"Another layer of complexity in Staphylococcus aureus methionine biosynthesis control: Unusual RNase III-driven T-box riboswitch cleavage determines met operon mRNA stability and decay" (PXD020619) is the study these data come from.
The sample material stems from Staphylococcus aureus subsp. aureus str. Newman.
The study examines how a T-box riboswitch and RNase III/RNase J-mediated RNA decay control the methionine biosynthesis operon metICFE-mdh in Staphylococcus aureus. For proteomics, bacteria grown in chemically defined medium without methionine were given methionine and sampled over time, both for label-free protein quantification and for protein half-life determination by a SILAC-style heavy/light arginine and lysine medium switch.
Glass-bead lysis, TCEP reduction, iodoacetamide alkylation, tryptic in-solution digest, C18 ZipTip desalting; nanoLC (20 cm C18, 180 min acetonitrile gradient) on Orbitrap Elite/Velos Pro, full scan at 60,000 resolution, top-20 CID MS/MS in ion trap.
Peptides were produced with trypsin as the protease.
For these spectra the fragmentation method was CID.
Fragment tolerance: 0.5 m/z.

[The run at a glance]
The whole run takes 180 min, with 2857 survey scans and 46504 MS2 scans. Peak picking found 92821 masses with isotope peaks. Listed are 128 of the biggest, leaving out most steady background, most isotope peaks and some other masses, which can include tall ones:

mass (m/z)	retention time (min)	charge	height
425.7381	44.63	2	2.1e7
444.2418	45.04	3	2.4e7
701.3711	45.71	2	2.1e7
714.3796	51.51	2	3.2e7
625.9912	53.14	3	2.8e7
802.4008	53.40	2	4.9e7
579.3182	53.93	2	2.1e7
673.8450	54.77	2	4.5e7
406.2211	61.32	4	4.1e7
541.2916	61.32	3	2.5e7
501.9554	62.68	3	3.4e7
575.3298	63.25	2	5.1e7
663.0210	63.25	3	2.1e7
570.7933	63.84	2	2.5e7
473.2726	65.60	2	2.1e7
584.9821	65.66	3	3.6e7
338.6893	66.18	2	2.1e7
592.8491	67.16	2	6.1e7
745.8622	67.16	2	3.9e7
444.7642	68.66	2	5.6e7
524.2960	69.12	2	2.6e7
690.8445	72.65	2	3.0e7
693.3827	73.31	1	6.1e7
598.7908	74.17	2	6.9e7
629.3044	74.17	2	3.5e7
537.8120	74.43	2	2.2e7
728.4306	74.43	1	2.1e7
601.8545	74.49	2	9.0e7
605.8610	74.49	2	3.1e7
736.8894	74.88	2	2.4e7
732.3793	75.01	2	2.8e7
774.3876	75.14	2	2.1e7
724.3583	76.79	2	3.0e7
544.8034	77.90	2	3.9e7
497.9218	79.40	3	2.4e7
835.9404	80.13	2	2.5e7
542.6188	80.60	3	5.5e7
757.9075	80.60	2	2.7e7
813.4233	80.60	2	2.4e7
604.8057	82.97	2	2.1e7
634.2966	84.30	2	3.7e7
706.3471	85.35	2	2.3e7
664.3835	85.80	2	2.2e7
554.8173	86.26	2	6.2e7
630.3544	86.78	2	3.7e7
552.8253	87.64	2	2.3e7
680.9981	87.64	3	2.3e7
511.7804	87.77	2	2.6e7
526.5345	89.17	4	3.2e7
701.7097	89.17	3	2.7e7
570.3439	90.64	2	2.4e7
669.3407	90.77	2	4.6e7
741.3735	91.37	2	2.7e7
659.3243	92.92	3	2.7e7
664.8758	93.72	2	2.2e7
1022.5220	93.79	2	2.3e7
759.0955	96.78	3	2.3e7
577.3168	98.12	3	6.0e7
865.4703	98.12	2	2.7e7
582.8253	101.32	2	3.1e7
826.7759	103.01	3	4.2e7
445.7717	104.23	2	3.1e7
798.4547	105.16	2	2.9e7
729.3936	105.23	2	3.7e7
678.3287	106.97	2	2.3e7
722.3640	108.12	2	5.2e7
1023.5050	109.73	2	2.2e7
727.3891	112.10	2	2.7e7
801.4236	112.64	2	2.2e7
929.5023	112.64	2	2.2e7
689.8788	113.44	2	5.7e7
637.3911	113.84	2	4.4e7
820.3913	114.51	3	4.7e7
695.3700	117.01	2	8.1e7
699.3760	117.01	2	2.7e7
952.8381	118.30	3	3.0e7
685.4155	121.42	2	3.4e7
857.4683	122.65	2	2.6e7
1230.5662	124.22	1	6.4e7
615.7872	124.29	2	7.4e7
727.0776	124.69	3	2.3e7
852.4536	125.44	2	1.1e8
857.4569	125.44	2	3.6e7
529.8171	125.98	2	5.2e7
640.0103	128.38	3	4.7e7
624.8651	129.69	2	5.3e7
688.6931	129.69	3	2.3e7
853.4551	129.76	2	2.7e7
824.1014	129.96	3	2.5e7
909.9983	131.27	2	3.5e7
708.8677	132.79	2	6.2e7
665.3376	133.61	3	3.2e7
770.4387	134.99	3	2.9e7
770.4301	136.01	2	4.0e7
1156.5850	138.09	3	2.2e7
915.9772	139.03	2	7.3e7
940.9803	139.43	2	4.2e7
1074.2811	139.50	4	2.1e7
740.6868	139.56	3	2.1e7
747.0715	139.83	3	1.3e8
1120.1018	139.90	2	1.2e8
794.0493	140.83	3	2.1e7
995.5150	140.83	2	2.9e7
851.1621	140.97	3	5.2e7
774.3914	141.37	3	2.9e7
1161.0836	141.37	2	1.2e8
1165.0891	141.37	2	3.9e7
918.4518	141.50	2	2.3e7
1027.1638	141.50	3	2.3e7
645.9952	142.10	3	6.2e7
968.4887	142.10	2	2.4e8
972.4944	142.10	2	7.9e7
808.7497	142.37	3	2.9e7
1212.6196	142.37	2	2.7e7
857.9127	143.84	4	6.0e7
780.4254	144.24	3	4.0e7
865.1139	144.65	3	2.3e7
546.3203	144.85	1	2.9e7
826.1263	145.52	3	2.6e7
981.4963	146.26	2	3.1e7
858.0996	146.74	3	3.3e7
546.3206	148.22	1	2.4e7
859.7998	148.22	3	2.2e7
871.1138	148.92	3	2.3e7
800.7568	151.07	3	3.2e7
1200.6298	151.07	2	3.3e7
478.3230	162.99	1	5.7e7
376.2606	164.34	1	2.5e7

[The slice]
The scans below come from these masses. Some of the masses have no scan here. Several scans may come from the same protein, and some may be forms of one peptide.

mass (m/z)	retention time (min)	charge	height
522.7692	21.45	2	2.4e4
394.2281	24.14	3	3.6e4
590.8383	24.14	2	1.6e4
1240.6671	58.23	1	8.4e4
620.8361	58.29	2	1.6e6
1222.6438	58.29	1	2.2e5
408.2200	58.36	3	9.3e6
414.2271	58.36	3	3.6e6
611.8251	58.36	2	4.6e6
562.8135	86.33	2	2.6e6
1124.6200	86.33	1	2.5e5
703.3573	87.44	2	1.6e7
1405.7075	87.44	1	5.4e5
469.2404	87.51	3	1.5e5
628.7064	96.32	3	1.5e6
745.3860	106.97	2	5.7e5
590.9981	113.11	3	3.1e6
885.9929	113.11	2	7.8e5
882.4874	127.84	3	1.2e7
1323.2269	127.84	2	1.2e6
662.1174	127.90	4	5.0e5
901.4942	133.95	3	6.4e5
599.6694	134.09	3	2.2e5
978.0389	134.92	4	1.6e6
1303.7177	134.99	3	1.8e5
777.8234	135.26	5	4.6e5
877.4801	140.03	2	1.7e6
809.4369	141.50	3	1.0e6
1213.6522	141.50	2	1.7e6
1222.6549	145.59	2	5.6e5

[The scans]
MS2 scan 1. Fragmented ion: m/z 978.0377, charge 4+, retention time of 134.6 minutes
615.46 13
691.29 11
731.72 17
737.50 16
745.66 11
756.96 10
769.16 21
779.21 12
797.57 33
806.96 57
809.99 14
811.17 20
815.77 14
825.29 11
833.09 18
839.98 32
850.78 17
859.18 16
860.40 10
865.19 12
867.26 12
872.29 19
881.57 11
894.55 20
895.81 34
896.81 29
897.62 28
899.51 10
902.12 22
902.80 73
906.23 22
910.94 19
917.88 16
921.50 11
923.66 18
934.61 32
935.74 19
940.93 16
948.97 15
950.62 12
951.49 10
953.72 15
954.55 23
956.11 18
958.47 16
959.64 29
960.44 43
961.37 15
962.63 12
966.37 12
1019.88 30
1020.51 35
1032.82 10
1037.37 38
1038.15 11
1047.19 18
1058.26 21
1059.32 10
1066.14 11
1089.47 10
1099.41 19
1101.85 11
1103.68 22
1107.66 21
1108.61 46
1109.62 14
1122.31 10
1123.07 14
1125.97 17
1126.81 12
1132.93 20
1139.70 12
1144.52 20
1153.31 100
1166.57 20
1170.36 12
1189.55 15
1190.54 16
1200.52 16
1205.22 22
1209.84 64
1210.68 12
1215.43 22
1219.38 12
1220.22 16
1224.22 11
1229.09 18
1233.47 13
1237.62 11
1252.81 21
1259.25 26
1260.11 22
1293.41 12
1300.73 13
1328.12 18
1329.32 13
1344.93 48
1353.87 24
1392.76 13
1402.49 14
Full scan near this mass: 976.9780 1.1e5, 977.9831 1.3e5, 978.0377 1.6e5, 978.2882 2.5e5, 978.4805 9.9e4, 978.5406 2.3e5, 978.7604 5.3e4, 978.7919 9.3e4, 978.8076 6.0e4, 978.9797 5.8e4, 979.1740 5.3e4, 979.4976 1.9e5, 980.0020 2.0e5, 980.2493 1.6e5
Peptide: VAVAGGIK(+8.01)PDTIK(+8.01)DIVAESPDLVIVGGGIANADDPVEAAK(+8.01) - high, 99%
Protein: 3-hexulose-6-phosphate synthase (SAV0570, Q99W39)
Marked peaks:
m/z 737.50: y7
m/z 797.57: b16^2
m/z 806.96: b24^3
m/z 839.98: b25^3
m/z 934.61: b29^3
m/z 1019.88: b32^3
m/z 1037.37: y10
m/z 1047.19: b21^2
m/z 1103.68: b22^2
m/z 1108.61: y11
m/z 1109.62: y11 iso1
m/z 1153.31: b23^2
m/z 1209.84: b24^2
m/z 1259.25: b25^2
m/z 1344.93: b28^2
m/z 1392.76: y15

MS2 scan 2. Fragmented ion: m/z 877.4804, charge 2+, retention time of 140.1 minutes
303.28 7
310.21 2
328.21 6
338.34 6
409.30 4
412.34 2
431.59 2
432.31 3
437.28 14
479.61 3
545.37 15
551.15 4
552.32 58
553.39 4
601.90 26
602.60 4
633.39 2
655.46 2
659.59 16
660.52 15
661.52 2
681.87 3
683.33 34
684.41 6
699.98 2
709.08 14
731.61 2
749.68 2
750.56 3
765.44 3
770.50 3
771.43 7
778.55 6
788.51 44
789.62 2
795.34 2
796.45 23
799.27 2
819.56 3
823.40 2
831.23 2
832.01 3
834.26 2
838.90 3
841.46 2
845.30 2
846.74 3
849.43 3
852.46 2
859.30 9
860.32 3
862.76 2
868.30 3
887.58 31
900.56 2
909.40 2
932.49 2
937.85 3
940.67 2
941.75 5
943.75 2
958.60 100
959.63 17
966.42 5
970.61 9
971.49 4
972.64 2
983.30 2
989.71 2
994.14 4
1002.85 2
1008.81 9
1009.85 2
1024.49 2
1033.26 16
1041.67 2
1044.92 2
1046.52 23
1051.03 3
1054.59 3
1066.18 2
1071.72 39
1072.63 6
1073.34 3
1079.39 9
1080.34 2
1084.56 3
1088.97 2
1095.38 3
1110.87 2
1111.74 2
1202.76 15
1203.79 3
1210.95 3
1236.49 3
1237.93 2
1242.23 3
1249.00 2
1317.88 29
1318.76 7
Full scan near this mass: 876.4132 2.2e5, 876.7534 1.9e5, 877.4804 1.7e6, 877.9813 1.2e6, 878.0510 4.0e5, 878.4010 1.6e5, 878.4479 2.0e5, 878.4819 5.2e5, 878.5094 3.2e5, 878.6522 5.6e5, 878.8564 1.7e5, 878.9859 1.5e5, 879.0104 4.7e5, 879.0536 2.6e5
Peptide: (-17.03)-QLLVDMIAVQDLEKR - high, 99%
Protein: 3-hexulose-6-phosphate synthase (SAV0570, Q99W39)
Marked peaks:
m/z 303.28: y2
m/z 310.21: a3
m/z 338.34: b3
m/z 409.30: a4
m/z 432.31: y3
m/z 437.28: b4
m/z 545.37: y4
m/z 552.32: b5
m/z 553.39: b5 iso1
m/z 601.90: y10^2
m/z 655.46: a6
m/z 659.59: y11^2
m/z 683.33: b6
m/z 684.41: b6 iso1
m/z 709.08: y12^2
m/z 770.50: y6-18
m/z 771.43: y6-17
m/z 778.55: b7-18
m/z 788.51: y6
m/z 789.62: y6 iso1
m/z 796.45: b7
m/z 849.43: b8-18
m/z 887.58: y7
m/z 940.67: y8-18
m/z 958.60: y8
m/z 959.63: y8 iso1
m/z 1071.72: y9
m/z 1072.63: y9 iso1
m/z 1202.76: y10
m/z 1203.79: y10 iso1
m/z 1317.88: y11
m/z 1318.76: y11 iso1

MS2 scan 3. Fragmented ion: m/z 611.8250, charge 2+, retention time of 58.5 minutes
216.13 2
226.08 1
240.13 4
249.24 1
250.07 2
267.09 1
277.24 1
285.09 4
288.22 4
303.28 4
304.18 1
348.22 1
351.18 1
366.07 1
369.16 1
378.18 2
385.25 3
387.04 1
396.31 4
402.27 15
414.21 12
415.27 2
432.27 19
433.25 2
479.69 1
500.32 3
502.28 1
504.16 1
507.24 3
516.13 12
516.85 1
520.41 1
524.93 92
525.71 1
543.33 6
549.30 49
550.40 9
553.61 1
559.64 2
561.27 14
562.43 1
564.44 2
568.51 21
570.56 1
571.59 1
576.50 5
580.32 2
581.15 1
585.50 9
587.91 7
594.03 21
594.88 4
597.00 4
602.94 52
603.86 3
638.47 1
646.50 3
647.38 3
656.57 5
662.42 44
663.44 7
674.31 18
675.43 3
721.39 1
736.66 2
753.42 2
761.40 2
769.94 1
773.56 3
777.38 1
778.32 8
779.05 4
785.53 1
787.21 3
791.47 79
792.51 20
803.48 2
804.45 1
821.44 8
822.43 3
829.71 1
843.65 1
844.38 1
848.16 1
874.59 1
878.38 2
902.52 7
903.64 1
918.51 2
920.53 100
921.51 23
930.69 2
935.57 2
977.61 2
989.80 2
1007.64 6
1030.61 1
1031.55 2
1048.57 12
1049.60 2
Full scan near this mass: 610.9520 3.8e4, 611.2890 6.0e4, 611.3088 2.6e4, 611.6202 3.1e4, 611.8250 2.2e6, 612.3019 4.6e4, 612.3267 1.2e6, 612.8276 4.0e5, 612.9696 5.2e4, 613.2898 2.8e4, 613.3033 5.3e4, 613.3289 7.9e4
Peptide: SSKEELFNLR - high, 99%
Protein: Large ribosomal subunit protein uL29 (rpmC, P66172)
Marked peaks:
m/z 285.09: b3-18
m/z 288.22: y2
m/z 303.28: b3
m/z 385.25: y3-17
m/z 396.31: y6^2
m/z 402.27: y3
m/z 414.21: b4-18
m/z 432.27: b4
m/z 433.25: b4 iso1
m/z 524.93: y8^2 or b9^2
m/z 543.33: b5-18
m/z 549.30: y4
m/z 550.40: y4 iso1
m/z 561.27: b5
m/z 562.43: b5 iso1
m/z 568.51: y9^2
m/z 602.94: parent-18^2
m/z 662.42: y5
m/z 663.44: y5 iso1
m/z 674.31: b6
m/z 675.43: b6 iso1
m/z 773.56: y6-18
m/z 791.47: y6
m/z 792.51: y6 iso1
m/z 821.44: b7
m/z 822.43: b7 iso1
m/z 902.52: y7-18
m/z 903.64: y7-18 iso1
m/z 920.53: y7
m/z 921.51: y7 iso1
m/z 1048.57: y8 or b9

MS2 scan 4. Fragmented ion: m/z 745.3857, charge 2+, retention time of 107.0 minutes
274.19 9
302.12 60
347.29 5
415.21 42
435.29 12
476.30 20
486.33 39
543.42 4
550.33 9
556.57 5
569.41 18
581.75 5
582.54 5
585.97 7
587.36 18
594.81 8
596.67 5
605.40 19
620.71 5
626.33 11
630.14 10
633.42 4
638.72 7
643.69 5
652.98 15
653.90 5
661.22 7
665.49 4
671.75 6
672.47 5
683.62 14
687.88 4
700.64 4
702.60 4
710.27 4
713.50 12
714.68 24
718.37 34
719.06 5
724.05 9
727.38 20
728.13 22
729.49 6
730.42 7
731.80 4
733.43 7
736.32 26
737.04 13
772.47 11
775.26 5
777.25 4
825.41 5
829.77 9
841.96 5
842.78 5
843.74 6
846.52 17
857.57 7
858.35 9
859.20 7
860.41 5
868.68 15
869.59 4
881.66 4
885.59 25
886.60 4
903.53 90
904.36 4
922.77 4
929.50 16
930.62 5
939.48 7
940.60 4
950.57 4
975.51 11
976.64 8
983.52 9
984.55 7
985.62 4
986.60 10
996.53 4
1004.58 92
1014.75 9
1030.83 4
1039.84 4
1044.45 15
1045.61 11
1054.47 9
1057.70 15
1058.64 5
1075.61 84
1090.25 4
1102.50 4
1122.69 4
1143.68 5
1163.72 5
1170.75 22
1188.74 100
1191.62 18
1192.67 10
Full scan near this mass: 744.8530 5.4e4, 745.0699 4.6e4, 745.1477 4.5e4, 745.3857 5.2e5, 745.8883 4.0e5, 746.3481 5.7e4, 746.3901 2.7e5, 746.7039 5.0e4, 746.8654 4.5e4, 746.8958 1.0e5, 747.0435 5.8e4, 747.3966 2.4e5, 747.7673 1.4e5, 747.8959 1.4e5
Peptide: (+26.02)-FQLATGQLEETAR - fairly high, 85%; or something unlisted - very low, 15%
Protein: Large ribosomal subunit protein uL29 (rpmC, P66172)
Marked peaks:
m/z 274.19: a2
m/z 302.12: b2
m/z 347.29: y3
m/z 415.21: b3
m/z 476.30: y4
m/z 486.33: b4
m/z 569.41: b5-18
m/z 587.36: b5
m/z 605.40: y5
m/z 626.33: b6-18
m/z 718.37: y6
m/z 736.32: parent-18^2
m/z 772.47: b7
m/z 846.52: y7
m/z 857.57: a8
m/z 885.59: b8
m/z 903.53: y8
m/z 904.36: y8 iso1
m/z 986.60: y9-18 or a9
m/z 996.53: b9-18
m/z 1004.58: y9
m/z 1075.61: y10
m/z 1143.68: b10
m/z 1188.74: y11

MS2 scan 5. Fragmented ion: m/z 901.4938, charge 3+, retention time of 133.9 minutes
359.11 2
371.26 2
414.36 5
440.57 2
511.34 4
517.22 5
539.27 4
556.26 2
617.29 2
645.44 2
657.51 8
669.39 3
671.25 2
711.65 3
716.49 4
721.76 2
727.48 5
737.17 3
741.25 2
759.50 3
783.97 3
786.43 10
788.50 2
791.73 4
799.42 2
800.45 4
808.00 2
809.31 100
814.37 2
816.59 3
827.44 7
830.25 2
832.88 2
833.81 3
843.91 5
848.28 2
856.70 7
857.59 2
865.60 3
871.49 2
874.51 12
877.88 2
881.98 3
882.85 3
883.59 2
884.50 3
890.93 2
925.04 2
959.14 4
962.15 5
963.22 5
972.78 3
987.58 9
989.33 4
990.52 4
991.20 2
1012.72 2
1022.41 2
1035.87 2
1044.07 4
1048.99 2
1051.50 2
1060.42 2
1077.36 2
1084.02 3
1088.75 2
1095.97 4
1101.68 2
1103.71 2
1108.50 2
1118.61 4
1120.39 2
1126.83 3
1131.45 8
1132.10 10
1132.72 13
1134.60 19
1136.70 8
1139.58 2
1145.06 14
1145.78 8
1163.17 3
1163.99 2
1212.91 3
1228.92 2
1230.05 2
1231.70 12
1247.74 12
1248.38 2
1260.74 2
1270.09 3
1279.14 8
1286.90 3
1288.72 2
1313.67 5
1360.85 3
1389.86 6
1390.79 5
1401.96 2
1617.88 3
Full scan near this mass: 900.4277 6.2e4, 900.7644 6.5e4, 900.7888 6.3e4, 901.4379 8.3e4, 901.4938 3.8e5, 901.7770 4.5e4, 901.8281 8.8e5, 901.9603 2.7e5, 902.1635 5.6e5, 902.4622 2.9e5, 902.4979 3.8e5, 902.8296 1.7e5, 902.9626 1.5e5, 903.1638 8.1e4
Peptide: (+57.02)-VKDYVDIVEIGTPIIYNEGLPAVK - medium, 65%; or something unlisted - very low, 35%
Protein: 3-hexulose-6-phosphate synthase (SAV0570, Q99W39), if the peptide is right
Marked peaks:
m/z 657.51: y12^2
m/z 800.45: b14^2
m/z 809.31: y8-18
m/z 827.44: y8
m/z 990.52: y9
m/z 1088.75: b19^2
m/z 1103.71: y10
m/z 1118.61: b9
m/z 1145.06: b20^2
m/z 1231.70: b10
m/z 1288.72: b11
m/z 1313.67: y12
m/z 1389.86: b12
m/z 1390.79: b12 iso1

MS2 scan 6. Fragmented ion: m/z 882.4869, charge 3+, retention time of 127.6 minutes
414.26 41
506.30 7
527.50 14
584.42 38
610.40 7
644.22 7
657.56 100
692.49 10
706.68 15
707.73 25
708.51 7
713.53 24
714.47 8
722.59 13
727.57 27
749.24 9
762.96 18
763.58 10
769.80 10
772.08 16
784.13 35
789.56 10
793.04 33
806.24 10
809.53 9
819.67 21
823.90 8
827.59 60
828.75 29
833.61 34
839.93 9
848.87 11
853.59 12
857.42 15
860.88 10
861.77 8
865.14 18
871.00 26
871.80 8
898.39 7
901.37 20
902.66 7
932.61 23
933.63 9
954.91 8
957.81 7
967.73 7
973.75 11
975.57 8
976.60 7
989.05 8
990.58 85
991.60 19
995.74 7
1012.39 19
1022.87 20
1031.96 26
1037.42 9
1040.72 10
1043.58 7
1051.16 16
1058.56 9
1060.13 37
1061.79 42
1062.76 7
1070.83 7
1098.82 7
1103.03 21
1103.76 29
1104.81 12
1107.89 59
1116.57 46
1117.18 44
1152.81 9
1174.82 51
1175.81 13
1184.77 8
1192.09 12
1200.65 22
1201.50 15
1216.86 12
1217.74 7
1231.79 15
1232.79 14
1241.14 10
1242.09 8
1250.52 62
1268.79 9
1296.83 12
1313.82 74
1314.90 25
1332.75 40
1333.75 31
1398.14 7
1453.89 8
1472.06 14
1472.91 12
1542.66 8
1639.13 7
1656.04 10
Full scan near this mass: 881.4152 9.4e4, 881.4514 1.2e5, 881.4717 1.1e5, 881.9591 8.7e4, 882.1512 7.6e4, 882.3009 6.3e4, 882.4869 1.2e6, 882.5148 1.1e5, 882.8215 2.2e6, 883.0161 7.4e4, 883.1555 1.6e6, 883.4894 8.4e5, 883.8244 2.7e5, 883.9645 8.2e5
Peptide: VKDYVDIVEIGTPIIYNEGLPAVK - high, 99%
Protein: 3-hexulose-6-phosphate synthase (SAV0570, Q99W39)
Marked peaks:
m/z 414.26: y4
m/z 506.30: b4
m/z 527.50: y5
m/z 584.42: y6
m/z 657.56: y12^2
m/z 692.49: a6
m/z 706.68: b13-18^2
m/z 713.53: y7
m/z 714.47: y7 iso1
m/z 772.08: b14^2
m/z 793.04: y15^2
m/z 809.53: y8-18
m/z 819.67: b15-18^2
m/z 827.59: y8
m/z 833.61: b7
m/z 932.61: b8
m/z 933.63: b8 iso1
m/z 990.58: y9
m/z 991.60: y9 iso1
m/z 1022.87: b18-18^2
m/z 1031.96: b18^2
m/z 1043.58: b9-18
m/z 1051.16: b19-18^2
m/z 1060.13: b19^2
m/z 1061.79: b9 or y20-18^2
m/z 1070.83: y20^2
m/z 1103.76: y10
m/z 1104.81: y10 iso1
m/z 1107.89: b20-18^2
m/z 1116.57: b20^2
m/z 1174.82: b10
m/z 1175.81: b10 iso1
m/z 1200.65: b22^2 or y22-18^2
m/z 1216.86: y11
m/z 1217.74: y11 iso1
m/z 1231.79: b11
m/z 1232.79: b11 iso1
m/z 1250.52: b23^2
m/z 1313.82: y12
m/z 1314.90: y12 iso1
m/z 1332.75: b12
m/z 1333.75: b12 iso1
m/z 1472.06: y14
m/z 1472.91: y14 iso1
m/z 1639.13: b15-17
m/z 1656.04: b15

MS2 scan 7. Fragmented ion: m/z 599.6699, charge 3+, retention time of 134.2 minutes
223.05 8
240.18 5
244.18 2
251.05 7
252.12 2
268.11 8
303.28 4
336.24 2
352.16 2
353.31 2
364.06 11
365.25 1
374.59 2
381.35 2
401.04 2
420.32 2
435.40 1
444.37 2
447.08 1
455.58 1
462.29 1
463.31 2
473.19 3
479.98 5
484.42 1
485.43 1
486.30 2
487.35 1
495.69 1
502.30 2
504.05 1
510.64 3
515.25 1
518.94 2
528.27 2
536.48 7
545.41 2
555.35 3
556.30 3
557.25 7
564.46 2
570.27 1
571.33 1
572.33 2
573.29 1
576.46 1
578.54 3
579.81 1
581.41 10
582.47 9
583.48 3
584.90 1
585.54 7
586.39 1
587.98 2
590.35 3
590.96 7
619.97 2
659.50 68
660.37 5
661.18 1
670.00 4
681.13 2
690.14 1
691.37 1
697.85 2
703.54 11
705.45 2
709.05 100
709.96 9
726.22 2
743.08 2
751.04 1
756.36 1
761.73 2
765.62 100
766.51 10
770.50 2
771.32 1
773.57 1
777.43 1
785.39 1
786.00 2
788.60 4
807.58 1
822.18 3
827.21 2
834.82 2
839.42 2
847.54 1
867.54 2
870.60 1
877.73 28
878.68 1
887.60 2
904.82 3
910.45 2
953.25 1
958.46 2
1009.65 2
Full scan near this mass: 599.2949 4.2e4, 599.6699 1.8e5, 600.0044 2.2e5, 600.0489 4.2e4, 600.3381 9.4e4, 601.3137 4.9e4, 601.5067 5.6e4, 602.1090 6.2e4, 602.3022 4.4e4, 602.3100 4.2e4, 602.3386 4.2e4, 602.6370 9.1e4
Compared with scan 2, this peptide measures about 43.04 Da heavier. Shared peaks include scan 2's y2, y4, y6, y8, y11^2 and y12^2. Shifted by that mass: scan 2's b3 to 381.35.
Peptide: (+26.02)-QLLVDMIAVQDLEKR - medium, 70%; or something unlisted - very low, 30%
Protein: 3-hexulose-6-phosphate synthase (SAV0570, Q99W39), if the peptide is right
Marked peaks:
m/z 240.18: a2
m/z 268.11: b2
m/z 303.28: y2
m/z 353.31: a3
m/z 364.06: b3-17 or b6^2
m/z 381.35: b3
m/z 463.31: b4-17
m/z 479.98: y8^2
m/z 536.48: y9^2
m/z 545.41: y4
m/z 659.50: y11^2
m/z 709.05: y12^2
m/z 765.62: y13^2
m/z 788.60: y6
m/z 822.18: y14^2
m/z 958.46: y8

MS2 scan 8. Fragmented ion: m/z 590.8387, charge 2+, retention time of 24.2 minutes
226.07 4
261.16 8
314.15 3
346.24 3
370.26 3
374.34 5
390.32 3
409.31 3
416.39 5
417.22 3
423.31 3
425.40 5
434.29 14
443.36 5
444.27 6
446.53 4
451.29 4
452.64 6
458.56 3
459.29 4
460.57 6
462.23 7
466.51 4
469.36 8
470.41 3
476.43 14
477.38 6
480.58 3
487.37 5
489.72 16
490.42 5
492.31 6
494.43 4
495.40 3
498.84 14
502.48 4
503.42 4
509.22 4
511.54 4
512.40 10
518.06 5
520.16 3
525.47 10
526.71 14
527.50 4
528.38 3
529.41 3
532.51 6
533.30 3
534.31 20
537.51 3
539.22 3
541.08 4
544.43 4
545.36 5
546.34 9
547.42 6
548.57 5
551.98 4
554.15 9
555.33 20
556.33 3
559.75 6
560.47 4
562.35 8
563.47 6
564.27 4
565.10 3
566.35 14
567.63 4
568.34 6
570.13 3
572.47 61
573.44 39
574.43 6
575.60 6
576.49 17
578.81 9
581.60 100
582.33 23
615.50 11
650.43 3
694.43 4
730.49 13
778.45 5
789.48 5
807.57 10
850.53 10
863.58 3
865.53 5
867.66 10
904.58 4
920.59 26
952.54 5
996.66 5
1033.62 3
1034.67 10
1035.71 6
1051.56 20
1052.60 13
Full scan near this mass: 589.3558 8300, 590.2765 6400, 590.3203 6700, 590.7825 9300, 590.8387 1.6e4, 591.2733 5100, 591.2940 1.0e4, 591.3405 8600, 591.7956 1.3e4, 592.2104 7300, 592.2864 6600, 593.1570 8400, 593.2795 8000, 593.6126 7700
Peptide: LAEHDKLINK - high, 99%
Protein: Ferrichrome ABC transporter lipoprotein (NWMN_2078, A0A0H3K9U6)
Marked peaks:
m/z 261.16: y2
m/z 374.34: y3
m/z 423.31: a4
m/z 434.29: y7^2 or b4-17
m/z 451.29: b4
m/z 469.36: y4-18
m/z 487.37: y4
m/z 498.84: y8^2
m/z 525.47: y9-18^2
m/z 534.31: y9^2
m/z 566.35: b5
m/z 581.60: parent-18^2
m/z 615.50: y5
m/z 694.43: b6
m/z 730.49: y6
m/z 789.48: b7-18
m/z 807.57: b7
m/z 850.53: y7-17
m/z 867.66: y7
m/z 920.59: b8
m/z 996.66: y8
m/z 1034.67: b9
m/z 1035.71: b9 iso1

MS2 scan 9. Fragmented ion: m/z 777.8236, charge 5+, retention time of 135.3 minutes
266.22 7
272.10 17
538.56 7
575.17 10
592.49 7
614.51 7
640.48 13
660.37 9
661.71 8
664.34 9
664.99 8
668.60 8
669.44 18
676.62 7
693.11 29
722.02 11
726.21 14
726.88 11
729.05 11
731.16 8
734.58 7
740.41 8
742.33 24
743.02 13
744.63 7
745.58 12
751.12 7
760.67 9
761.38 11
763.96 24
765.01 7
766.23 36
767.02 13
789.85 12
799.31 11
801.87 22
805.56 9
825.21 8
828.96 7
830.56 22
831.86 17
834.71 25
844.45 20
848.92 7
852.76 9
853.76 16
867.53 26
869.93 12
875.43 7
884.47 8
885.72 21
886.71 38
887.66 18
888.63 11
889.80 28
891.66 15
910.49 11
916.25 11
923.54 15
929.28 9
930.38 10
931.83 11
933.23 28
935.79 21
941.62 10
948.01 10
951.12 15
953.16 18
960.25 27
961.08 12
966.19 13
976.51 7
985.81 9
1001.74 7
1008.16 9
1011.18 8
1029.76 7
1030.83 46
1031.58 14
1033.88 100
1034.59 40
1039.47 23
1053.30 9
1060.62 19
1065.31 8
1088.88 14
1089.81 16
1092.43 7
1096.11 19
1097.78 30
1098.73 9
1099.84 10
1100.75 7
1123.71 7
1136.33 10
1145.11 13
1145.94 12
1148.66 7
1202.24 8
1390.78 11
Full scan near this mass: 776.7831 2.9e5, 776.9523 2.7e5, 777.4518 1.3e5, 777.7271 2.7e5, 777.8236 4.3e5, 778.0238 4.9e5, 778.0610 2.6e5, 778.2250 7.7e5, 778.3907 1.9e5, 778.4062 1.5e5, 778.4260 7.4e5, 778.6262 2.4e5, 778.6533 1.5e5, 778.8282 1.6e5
Peptide: VAVAGGIKPDTIKDIVAESPDLVIVGGGIANADDPVEAAK - fairly high, 90%
Protein: 3-hexulose-6-phosphate synthase (SAV0570, Q99W39)
Marked peaks:
m/z 614.51: y6
m/z 664.34: y14^2
m/z 693.11: y15^2 or b21^3
m/z 825.21: b17^2
m/z 844.45: y8
m/z 889.80: b18^2
m/z 933.23: b19^2
m/z 1011.18: y21^2
m/z 1136.33: b23-18^2
m/z 1145.11: b23^2

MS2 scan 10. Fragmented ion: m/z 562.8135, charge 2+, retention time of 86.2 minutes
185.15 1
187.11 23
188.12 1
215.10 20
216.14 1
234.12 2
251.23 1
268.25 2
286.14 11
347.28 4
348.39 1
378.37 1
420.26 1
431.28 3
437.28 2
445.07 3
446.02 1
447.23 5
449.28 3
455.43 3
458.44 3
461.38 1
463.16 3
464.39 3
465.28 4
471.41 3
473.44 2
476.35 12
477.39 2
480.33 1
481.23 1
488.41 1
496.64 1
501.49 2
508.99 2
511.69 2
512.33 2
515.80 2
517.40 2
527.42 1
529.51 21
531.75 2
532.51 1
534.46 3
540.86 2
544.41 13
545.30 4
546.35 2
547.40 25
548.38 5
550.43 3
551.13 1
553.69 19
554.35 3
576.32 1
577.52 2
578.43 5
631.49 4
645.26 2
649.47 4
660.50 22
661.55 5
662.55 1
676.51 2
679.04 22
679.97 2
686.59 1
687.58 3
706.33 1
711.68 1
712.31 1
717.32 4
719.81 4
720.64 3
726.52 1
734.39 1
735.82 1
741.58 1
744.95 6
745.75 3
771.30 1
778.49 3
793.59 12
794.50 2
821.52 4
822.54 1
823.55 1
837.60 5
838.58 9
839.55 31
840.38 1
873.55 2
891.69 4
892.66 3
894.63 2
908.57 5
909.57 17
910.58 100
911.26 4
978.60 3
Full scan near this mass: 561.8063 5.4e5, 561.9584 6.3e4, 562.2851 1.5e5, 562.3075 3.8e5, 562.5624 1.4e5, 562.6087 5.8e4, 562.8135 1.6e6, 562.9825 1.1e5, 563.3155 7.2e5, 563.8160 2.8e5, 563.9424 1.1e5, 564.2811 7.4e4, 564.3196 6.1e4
Peptide: FVTTVTELSK - fairly high, 90%
Protein: Type I restriction enzyme endonuclease subunit (hsdR, M1XJT6)
Marked peaks:
m/z 347.28: y3
m/z 431.28: b4-18
m/z 449.28: b4
m/z 476.35: y4
m/z 477.39: y4 iso1
m/z 553.69: parent-18^2
m/z 631.49: b6-18
m/z 649.47: b6
m/z 676.51: y6
m/z 778.49: b7
m/z 978.60: b9

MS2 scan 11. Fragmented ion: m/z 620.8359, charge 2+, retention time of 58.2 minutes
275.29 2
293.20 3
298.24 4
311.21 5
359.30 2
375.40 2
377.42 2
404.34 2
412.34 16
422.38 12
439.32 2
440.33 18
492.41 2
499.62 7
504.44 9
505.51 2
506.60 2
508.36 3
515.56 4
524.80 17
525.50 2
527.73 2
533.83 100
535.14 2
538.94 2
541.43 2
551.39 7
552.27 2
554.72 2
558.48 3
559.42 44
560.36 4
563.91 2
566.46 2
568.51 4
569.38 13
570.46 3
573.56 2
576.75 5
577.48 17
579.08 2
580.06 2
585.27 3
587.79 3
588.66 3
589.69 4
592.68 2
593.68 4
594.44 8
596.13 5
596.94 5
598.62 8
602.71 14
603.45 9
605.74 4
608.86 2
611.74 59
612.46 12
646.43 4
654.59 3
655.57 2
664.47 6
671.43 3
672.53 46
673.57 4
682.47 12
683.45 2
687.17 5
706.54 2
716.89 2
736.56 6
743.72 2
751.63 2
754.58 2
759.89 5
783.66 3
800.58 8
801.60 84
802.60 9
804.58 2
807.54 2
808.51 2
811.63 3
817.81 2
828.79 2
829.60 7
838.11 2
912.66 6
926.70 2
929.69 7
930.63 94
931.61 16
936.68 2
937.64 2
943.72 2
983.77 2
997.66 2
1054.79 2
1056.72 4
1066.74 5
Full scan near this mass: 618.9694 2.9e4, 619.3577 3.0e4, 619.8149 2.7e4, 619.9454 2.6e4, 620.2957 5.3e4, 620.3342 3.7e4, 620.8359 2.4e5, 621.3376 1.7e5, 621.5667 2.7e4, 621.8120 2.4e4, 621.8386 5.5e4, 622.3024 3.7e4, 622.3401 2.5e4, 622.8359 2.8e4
Peptide: SSK(+8.01)EELFNLR(+10.01) - high, 99%
Protein: Large ribosomal subunit protein uL29 (rpmC, P66172)
Marked peaks:
m/z 293.20: b3-18
m/z 298.24: y2
m/z 311.21: b3
m/z 412.34: y3
m/z 422.38: b4-18
m/z 440.33: b4
m/z 533.83: y8^2
m/z 551.39: b5-18
m/z 559.42: y4
m/z 560.36: y4 iso1
m/z 569.38: b5
m/z 570.46: b5 iso1
m/z 577.48: y9^2
m/z 611.74: parent-18^2
m/z 664.47: b6-18
m/z 672.53: y5
m/z 673.57: y5 iso1
m/z 682.47: b6
m/z 683.45: b6 iso1
m/z 801.60: y6
m/z 802.60: y6 iso1
m/z 829.60: b7
m/z 912.66: y7-18
m/z 930.63: y7
m/z 931.61: y7 iso1
m/z 1056.72: b9
m/z 1066.74: y8

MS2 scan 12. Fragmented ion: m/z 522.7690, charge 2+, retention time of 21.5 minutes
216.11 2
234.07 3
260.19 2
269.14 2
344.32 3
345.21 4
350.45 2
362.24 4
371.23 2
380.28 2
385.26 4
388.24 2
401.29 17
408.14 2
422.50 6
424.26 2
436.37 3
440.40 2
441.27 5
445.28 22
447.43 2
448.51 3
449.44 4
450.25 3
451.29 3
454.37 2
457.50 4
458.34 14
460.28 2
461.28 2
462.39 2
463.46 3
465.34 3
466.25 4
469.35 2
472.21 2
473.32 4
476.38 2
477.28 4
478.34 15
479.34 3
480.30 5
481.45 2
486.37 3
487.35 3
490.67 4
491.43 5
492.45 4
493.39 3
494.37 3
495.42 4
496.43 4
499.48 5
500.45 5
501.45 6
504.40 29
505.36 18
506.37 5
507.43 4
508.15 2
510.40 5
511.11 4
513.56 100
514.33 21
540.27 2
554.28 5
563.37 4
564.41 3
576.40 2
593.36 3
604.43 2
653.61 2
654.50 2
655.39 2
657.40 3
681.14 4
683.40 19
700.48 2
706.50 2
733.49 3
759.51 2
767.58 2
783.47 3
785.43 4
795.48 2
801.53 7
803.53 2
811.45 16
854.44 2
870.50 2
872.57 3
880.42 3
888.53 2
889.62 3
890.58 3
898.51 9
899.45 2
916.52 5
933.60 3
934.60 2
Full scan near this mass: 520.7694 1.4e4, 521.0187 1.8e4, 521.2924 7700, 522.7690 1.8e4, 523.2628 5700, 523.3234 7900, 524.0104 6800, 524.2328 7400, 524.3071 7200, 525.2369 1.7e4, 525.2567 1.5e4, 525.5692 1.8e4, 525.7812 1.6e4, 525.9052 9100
Peptide: (+26.02)-EREIEQSK - fairly high, 85%; or something unlisted - very low, 15%
Protein: Large ribosomal subunit protein uL29 (rpmC, P66172)
Marked peaks:
m/z 345.21: y3-17
m/z 362.24: y3
m/z 424.26: b3-17
m/z 441.27: b3
m/z 445.28: y7^2
m/z 473.32: y4-18
m/z 513.56: parent-18^2
m/z 554.28: b4
m/z 604.43: y5
m/z 683.40: b5
m/z 733.49: y6
m/z 811.45: b6
m/z 889.62: y7
m/z 898.51: b7
m/z 899.45: b7 iso1

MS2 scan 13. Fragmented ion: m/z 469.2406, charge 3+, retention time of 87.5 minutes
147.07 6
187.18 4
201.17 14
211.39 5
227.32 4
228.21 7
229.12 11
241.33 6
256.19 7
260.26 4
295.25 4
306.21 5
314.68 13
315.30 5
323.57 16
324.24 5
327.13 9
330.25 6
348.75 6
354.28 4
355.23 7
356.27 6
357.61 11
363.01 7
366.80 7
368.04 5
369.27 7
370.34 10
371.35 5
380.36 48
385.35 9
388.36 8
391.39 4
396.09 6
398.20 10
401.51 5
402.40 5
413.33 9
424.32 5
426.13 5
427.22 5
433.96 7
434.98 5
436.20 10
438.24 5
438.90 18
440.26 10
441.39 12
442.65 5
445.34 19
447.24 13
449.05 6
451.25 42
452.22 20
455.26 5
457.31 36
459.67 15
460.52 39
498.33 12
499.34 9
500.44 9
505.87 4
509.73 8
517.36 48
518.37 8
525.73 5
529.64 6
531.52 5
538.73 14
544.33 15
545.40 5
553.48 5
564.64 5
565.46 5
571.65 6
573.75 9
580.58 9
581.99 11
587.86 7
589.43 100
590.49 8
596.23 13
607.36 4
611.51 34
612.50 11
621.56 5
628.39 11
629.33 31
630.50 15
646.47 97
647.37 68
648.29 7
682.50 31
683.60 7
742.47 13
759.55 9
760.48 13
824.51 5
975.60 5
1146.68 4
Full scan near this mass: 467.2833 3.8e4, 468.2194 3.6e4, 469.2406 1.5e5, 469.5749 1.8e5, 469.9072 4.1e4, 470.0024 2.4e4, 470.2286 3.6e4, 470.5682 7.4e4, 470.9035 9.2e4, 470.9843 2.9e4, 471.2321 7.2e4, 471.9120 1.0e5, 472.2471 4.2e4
Peptide: DLTTSEIEEQIK - high, 99%
Protein: Large ribosomal subunit protein uL29 (rpmC, P66172)
Marked peaks:
m/z 147.07: y1
m/z 201.17: a2
m/z 229.12: b2
m/z 260.26: y2
m/z 330.25: b3
m/z 370.34: y3-18
m/z 380.36: y6^2
m/z 388.36: y3
m/z 413.33: b4-18
m/z 509.73: b9^2
m/z 517.36: y4
m/z 538.73: y9^2
m/z 573.75: b10^2
m/z 580.58: y10-18^2
m/z 589.43: y10^2
m/z 628.39: y5-18
m/z 629.33: b6-18 or y5-17
m/z 646.47: y5
m/z 742.47: b7-18 or y6-17
m/z 759.55: y6
m/z 760.48: b7
m/z 975.60: y8
m/z 1146.68: b10

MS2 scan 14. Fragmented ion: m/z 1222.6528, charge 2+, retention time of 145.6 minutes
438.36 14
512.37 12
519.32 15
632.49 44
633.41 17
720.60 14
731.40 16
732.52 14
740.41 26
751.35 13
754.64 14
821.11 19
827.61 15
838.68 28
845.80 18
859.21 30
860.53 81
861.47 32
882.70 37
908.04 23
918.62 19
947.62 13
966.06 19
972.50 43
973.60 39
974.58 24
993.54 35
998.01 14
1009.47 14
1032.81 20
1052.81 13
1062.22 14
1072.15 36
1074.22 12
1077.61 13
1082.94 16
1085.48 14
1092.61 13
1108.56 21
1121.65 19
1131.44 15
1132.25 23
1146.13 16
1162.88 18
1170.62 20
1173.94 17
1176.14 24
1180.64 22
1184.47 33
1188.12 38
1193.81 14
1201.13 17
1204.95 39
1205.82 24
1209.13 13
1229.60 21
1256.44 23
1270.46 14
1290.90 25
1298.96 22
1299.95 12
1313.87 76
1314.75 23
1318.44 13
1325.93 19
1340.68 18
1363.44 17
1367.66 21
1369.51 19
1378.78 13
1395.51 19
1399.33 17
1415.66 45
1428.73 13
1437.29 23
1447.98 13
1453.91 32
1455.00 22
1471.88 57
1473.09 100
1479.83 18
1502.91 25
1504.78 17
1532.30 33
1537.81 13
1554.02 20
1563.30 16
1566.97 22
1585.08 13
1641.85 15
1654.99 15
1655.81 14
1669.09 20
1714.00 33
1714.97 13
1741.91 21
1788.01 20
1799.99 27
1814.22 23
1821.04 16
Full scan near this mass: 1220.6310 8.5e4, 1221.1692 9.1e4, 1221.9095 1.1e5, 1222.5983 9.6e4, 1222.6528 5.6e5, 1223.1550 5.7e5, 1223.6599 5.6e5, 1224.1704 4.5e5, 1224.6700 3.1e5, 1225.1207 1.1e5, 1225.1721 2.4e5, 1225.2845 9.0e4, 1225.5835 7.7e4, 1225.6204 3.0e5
Peptide: (+26.02)-DYVDIVEIGTPIIYNEGLPAVK - low, 40%; or something unlisted - low, 60%
Protein: 3-hexulose-6-phosphate synthase (SAV0570, Q99W39), if the peptide is right
Marked peaks:
m/z 519.32: b4
m/z 632.49: b5
m/z 633.41: b5 iso1
m/z 731.40: b6
m/z 827.61: y8
m/z 860.53: b7
m/z 861.47: b7 iso1
m/z 1313.87: y12
m/z 1314.75: y12 iso1
m/z 1471.88: y14
m/z 1566.97: y15-18
m/z 1585.08: y15
m/z 1714.00: y16

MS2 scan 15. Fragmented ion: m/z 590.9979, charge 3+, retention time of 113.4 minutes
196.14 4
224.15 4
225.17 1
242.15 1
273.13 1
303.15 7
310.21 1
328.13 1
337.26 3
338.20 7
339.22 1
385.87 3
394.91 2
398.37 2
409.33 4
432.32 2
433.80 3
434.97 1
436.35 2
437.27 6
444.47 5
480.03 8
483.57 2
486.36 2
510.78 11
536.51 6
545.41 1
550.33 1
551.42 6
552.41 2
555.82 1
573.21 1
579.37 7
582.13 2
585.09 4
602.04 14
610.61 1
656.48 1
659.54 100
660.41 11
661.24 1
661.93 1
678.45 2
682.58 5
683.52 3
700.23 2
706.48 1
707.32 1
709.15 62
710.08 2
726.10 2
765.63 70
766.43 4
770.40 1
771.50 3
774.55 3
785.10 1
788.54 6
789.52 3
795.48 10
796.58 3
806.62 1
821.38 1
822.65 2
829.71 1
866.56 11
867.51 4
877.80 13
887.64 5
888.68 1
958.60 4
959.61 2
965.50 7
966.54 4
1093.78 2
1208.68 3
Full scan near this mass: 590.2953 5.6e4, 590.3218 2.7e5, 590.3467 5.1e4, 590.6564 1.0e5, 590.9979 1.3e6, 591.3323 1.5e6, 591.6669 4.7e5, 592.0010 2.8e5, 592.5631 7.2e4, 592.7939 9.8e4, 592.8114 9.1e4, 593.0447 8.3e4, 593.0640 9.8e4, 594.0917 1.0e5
Compared with scan 2, the neutral mass is about 17.03 Da heavier. The peaks in common include that scan's y2, y6, y7, y8, y10^2, y11^2 and y12^2.
Peptide: QLLVDMIAVQDLEKR - high, 99%
Protein: 3-hexulose-6-phosphate synthase (SAV0570, Q99W39)
Marked peaks:
m/z 224.15: b2-18
m/z 303.15: y2
m/z 337.26: b3-18
m/z 338.20: b3-17
m/z 394.91: y6^2
m/z 398.37: b7-18^2
m/z 436.35: b4-18
m/z 437.27: b4-17
m/z 444.47: y7^2
m/z 480.03: y8^2
m/z 510.78: y13^3
m/z 536.51: y9^2
m/z 551.42: b5-18
m/z 602.04: y10^2
m/z 659.54: y11^2
m/z 709.15: y12^2
m/z 765.63: y13^2
m/z 771.50: y6-17
m/z 788.54: y6
m/z 789.52: y6 iso1
m/z 795.48: b7-18
m/z 796.58: b7-18 iso1
m/z 866.56: b8-18
m/z 867.51: b8-18 iso1
m/z 887.64: y7
m/z 888.68: y7 iso1
m/z 958.60: y8
m/z 959.61: y8 iso1
m/z 1208.68: b11-18

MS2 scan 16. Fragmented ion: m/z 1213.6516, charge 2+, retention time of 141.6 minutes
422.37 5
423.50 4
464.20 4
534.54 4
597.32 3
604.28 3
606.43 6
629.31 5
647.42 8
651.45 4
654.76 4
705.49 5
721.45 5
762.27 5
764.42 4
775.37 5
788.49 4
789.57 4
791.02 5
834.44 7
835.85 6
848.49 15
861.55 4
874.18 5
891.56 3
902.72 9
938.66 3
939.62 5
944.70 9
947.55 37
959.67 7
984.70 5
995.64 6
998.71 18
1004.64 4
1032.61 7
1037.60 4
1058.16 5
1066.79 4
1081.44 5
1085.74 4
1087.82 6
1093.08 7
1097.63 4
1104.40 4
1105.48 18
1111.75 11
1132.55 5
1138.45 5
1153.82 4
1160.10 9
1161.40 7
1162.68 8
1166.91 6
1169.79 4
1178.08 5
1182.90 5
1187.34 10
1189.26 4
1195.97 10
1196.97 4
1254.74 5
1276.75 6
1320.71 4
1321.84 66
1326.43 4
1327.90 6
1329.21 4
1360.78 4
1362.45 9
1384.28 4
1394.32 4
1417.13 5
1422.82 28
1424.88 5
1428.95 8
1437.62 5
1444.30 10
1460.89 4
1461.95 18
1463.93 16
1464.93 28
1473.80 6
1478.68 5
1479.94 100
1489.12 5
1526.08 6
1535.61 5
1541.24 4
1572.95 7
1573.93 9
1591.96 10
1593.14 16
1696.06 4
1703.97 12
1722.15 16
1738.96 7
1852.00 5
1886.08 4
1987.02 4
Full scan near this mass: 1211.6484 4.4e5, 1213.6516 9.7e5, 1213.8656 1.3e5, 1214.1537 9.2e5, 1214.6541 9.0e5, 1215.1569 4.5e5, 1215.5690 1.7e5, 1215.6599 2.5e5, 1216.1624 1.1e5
Peptide: DYVDIVEIGTPIIYNEGLPAVK(+8.01) - high, 99%
Protein: 3-hexulose-6-phosphate synthase (SAV0570, Q99W39)
Marked peaks:
m/z 422.37: y4
m/z 606.43: b5
m/z 705.49: b6
m/z 721.45: y7
m/z 834.44: b7
m/z 947.55: b8
m/z 998.71: y9
m/z 1004.64: b9
m/z 1105.48: b10
m/z 1111.75: y10
m/z 1321.84: y12
m/z 1422.82: y13
m/z 1428.95: b13
m/z 1461.95: y14-18
m/z 1479.94: y14
m/z 1573.93: b14-18
m/z 1591.96: b14
m/z 1593.14: y15
m/z 1703.97: y16-18
m/z 1722.15: y16
m/z 1987.02: b18-18

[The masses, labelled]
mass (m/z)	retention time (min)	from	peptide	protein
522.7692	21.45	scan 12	(+26.02)-EREIEQSK	rpmC
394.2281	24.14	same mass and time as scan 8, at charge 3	LAEHDKLINK	Ferrichrome ABC transporter lipoprotein (A0A0H3K9U6)
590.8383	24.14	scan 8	LAEHDKLINK	Ferrichrome ABC transporter lipoprotein (A0A0H3K9U6)
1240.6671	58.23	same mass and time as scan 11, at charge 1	SSK(+8.01)EELFNLR(+10.01)	rpmC
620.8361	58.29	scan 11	SSK(+8.01)EELFNLR(+10.01)	rpmC
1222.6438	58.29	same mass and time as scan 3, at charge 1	SSKEELFNLR	rpmC
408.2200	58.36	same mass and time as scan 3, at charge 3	SSKEELFNLR	rpmC
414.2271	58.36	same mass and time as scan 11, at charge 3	SSK(+8.01)EELFNLR(+10.01)	rpmC
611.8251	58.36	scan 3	SSKEELFNLR	rpmC
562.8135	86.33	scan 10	FVTTVTELSK	hsdR
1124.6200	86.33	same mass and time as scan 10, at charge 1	FVTTVTELSK	hsdR
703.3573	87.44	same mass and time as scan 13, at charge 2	DLTTSEIEEQIK	rpmC
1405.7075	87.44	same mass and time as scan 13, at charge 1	DLTTSEIEEQIK	rpmC
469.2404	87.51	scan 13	DLTTSEIEEQIK	rpmC
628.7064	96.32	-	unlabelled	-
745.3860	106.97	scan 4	(+26.02)-FQLATGQLEETAR	rpmC
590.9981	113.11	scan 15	QLLVDMIAVQDLEKR	SAV0570
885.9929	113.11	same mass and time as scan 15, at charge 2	QLLVDMIAVQDLEKR	SAV0570
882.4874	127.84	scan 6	VKDYVDIVEIGTPIIYNEGLPAVK	SAV0570
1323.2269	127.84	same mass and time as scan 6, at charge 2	VKDYVDIVEIGTPIIYNEGLPAVK	SAV0570
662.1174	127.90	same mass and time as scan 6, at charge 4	VKDYVDIVEIGTPIIYNEGLPAVK	SAV0570
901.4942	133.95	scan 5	(+57.02)-VKDYVDIVEIGTPIIYNEGLPAVK (uncertain)	SAV0570, if the peptide is right
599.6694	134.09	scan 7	(+26.02)-QLLVDMIAVQDLEKR (uncertain)	SAV0570, if the peptide is right
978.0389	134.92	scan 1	VAVAGGIK(+8.01)PDTIK(+8.01)DIVAESPDLVIVGGGIANADDPVEAAK(+8.01)	SAV0570
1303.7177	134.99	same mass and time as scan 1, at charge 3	VAVAGGIK(+8.01)PDTIK(+8.01)DIVAESPDLVIVGGGIANADDPVEAAK(+8.01)	SAV0570
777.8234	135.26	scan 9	VAVAGGIKPDTIKDIVAESPDLVIVGGGIANADDPVEAAK	SAV0570
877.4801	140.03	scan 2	(-17.03)-QLLVDMIAVQDLEKR	SAV0570
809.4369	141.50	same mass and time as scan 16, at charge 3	DYVDIVEIGTPIIYNEGLPAVK(+8.01)	SAV0570
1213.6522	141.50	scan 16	DYVDIVEIGTPIIYNEGLPAVK(+8.01)	SAV0570
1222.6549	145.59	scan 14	(+26.02)-DYVDIVEIGTPIIYNEGLPAVK (only a guess)	SAV0570, if the peptide is right

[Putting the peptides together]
- Scans 1, 2, 6, 9, 15 and 16: 4 peptides of 3-hexulose-6-phosphate synthase (SAV0570, Q99W39). These scans cover residues 22-45, 105-119 and 162-201 of its 210 residues. Scans 5, 7 and 14 may belong here too.
- Scans 3, 4, 11, 12 and 13: 4 peptides of Large ribosomal subunit protein uL29 (rpmC, P66172). These scans cover residues 8-42 and 59-66 of its 69 residues.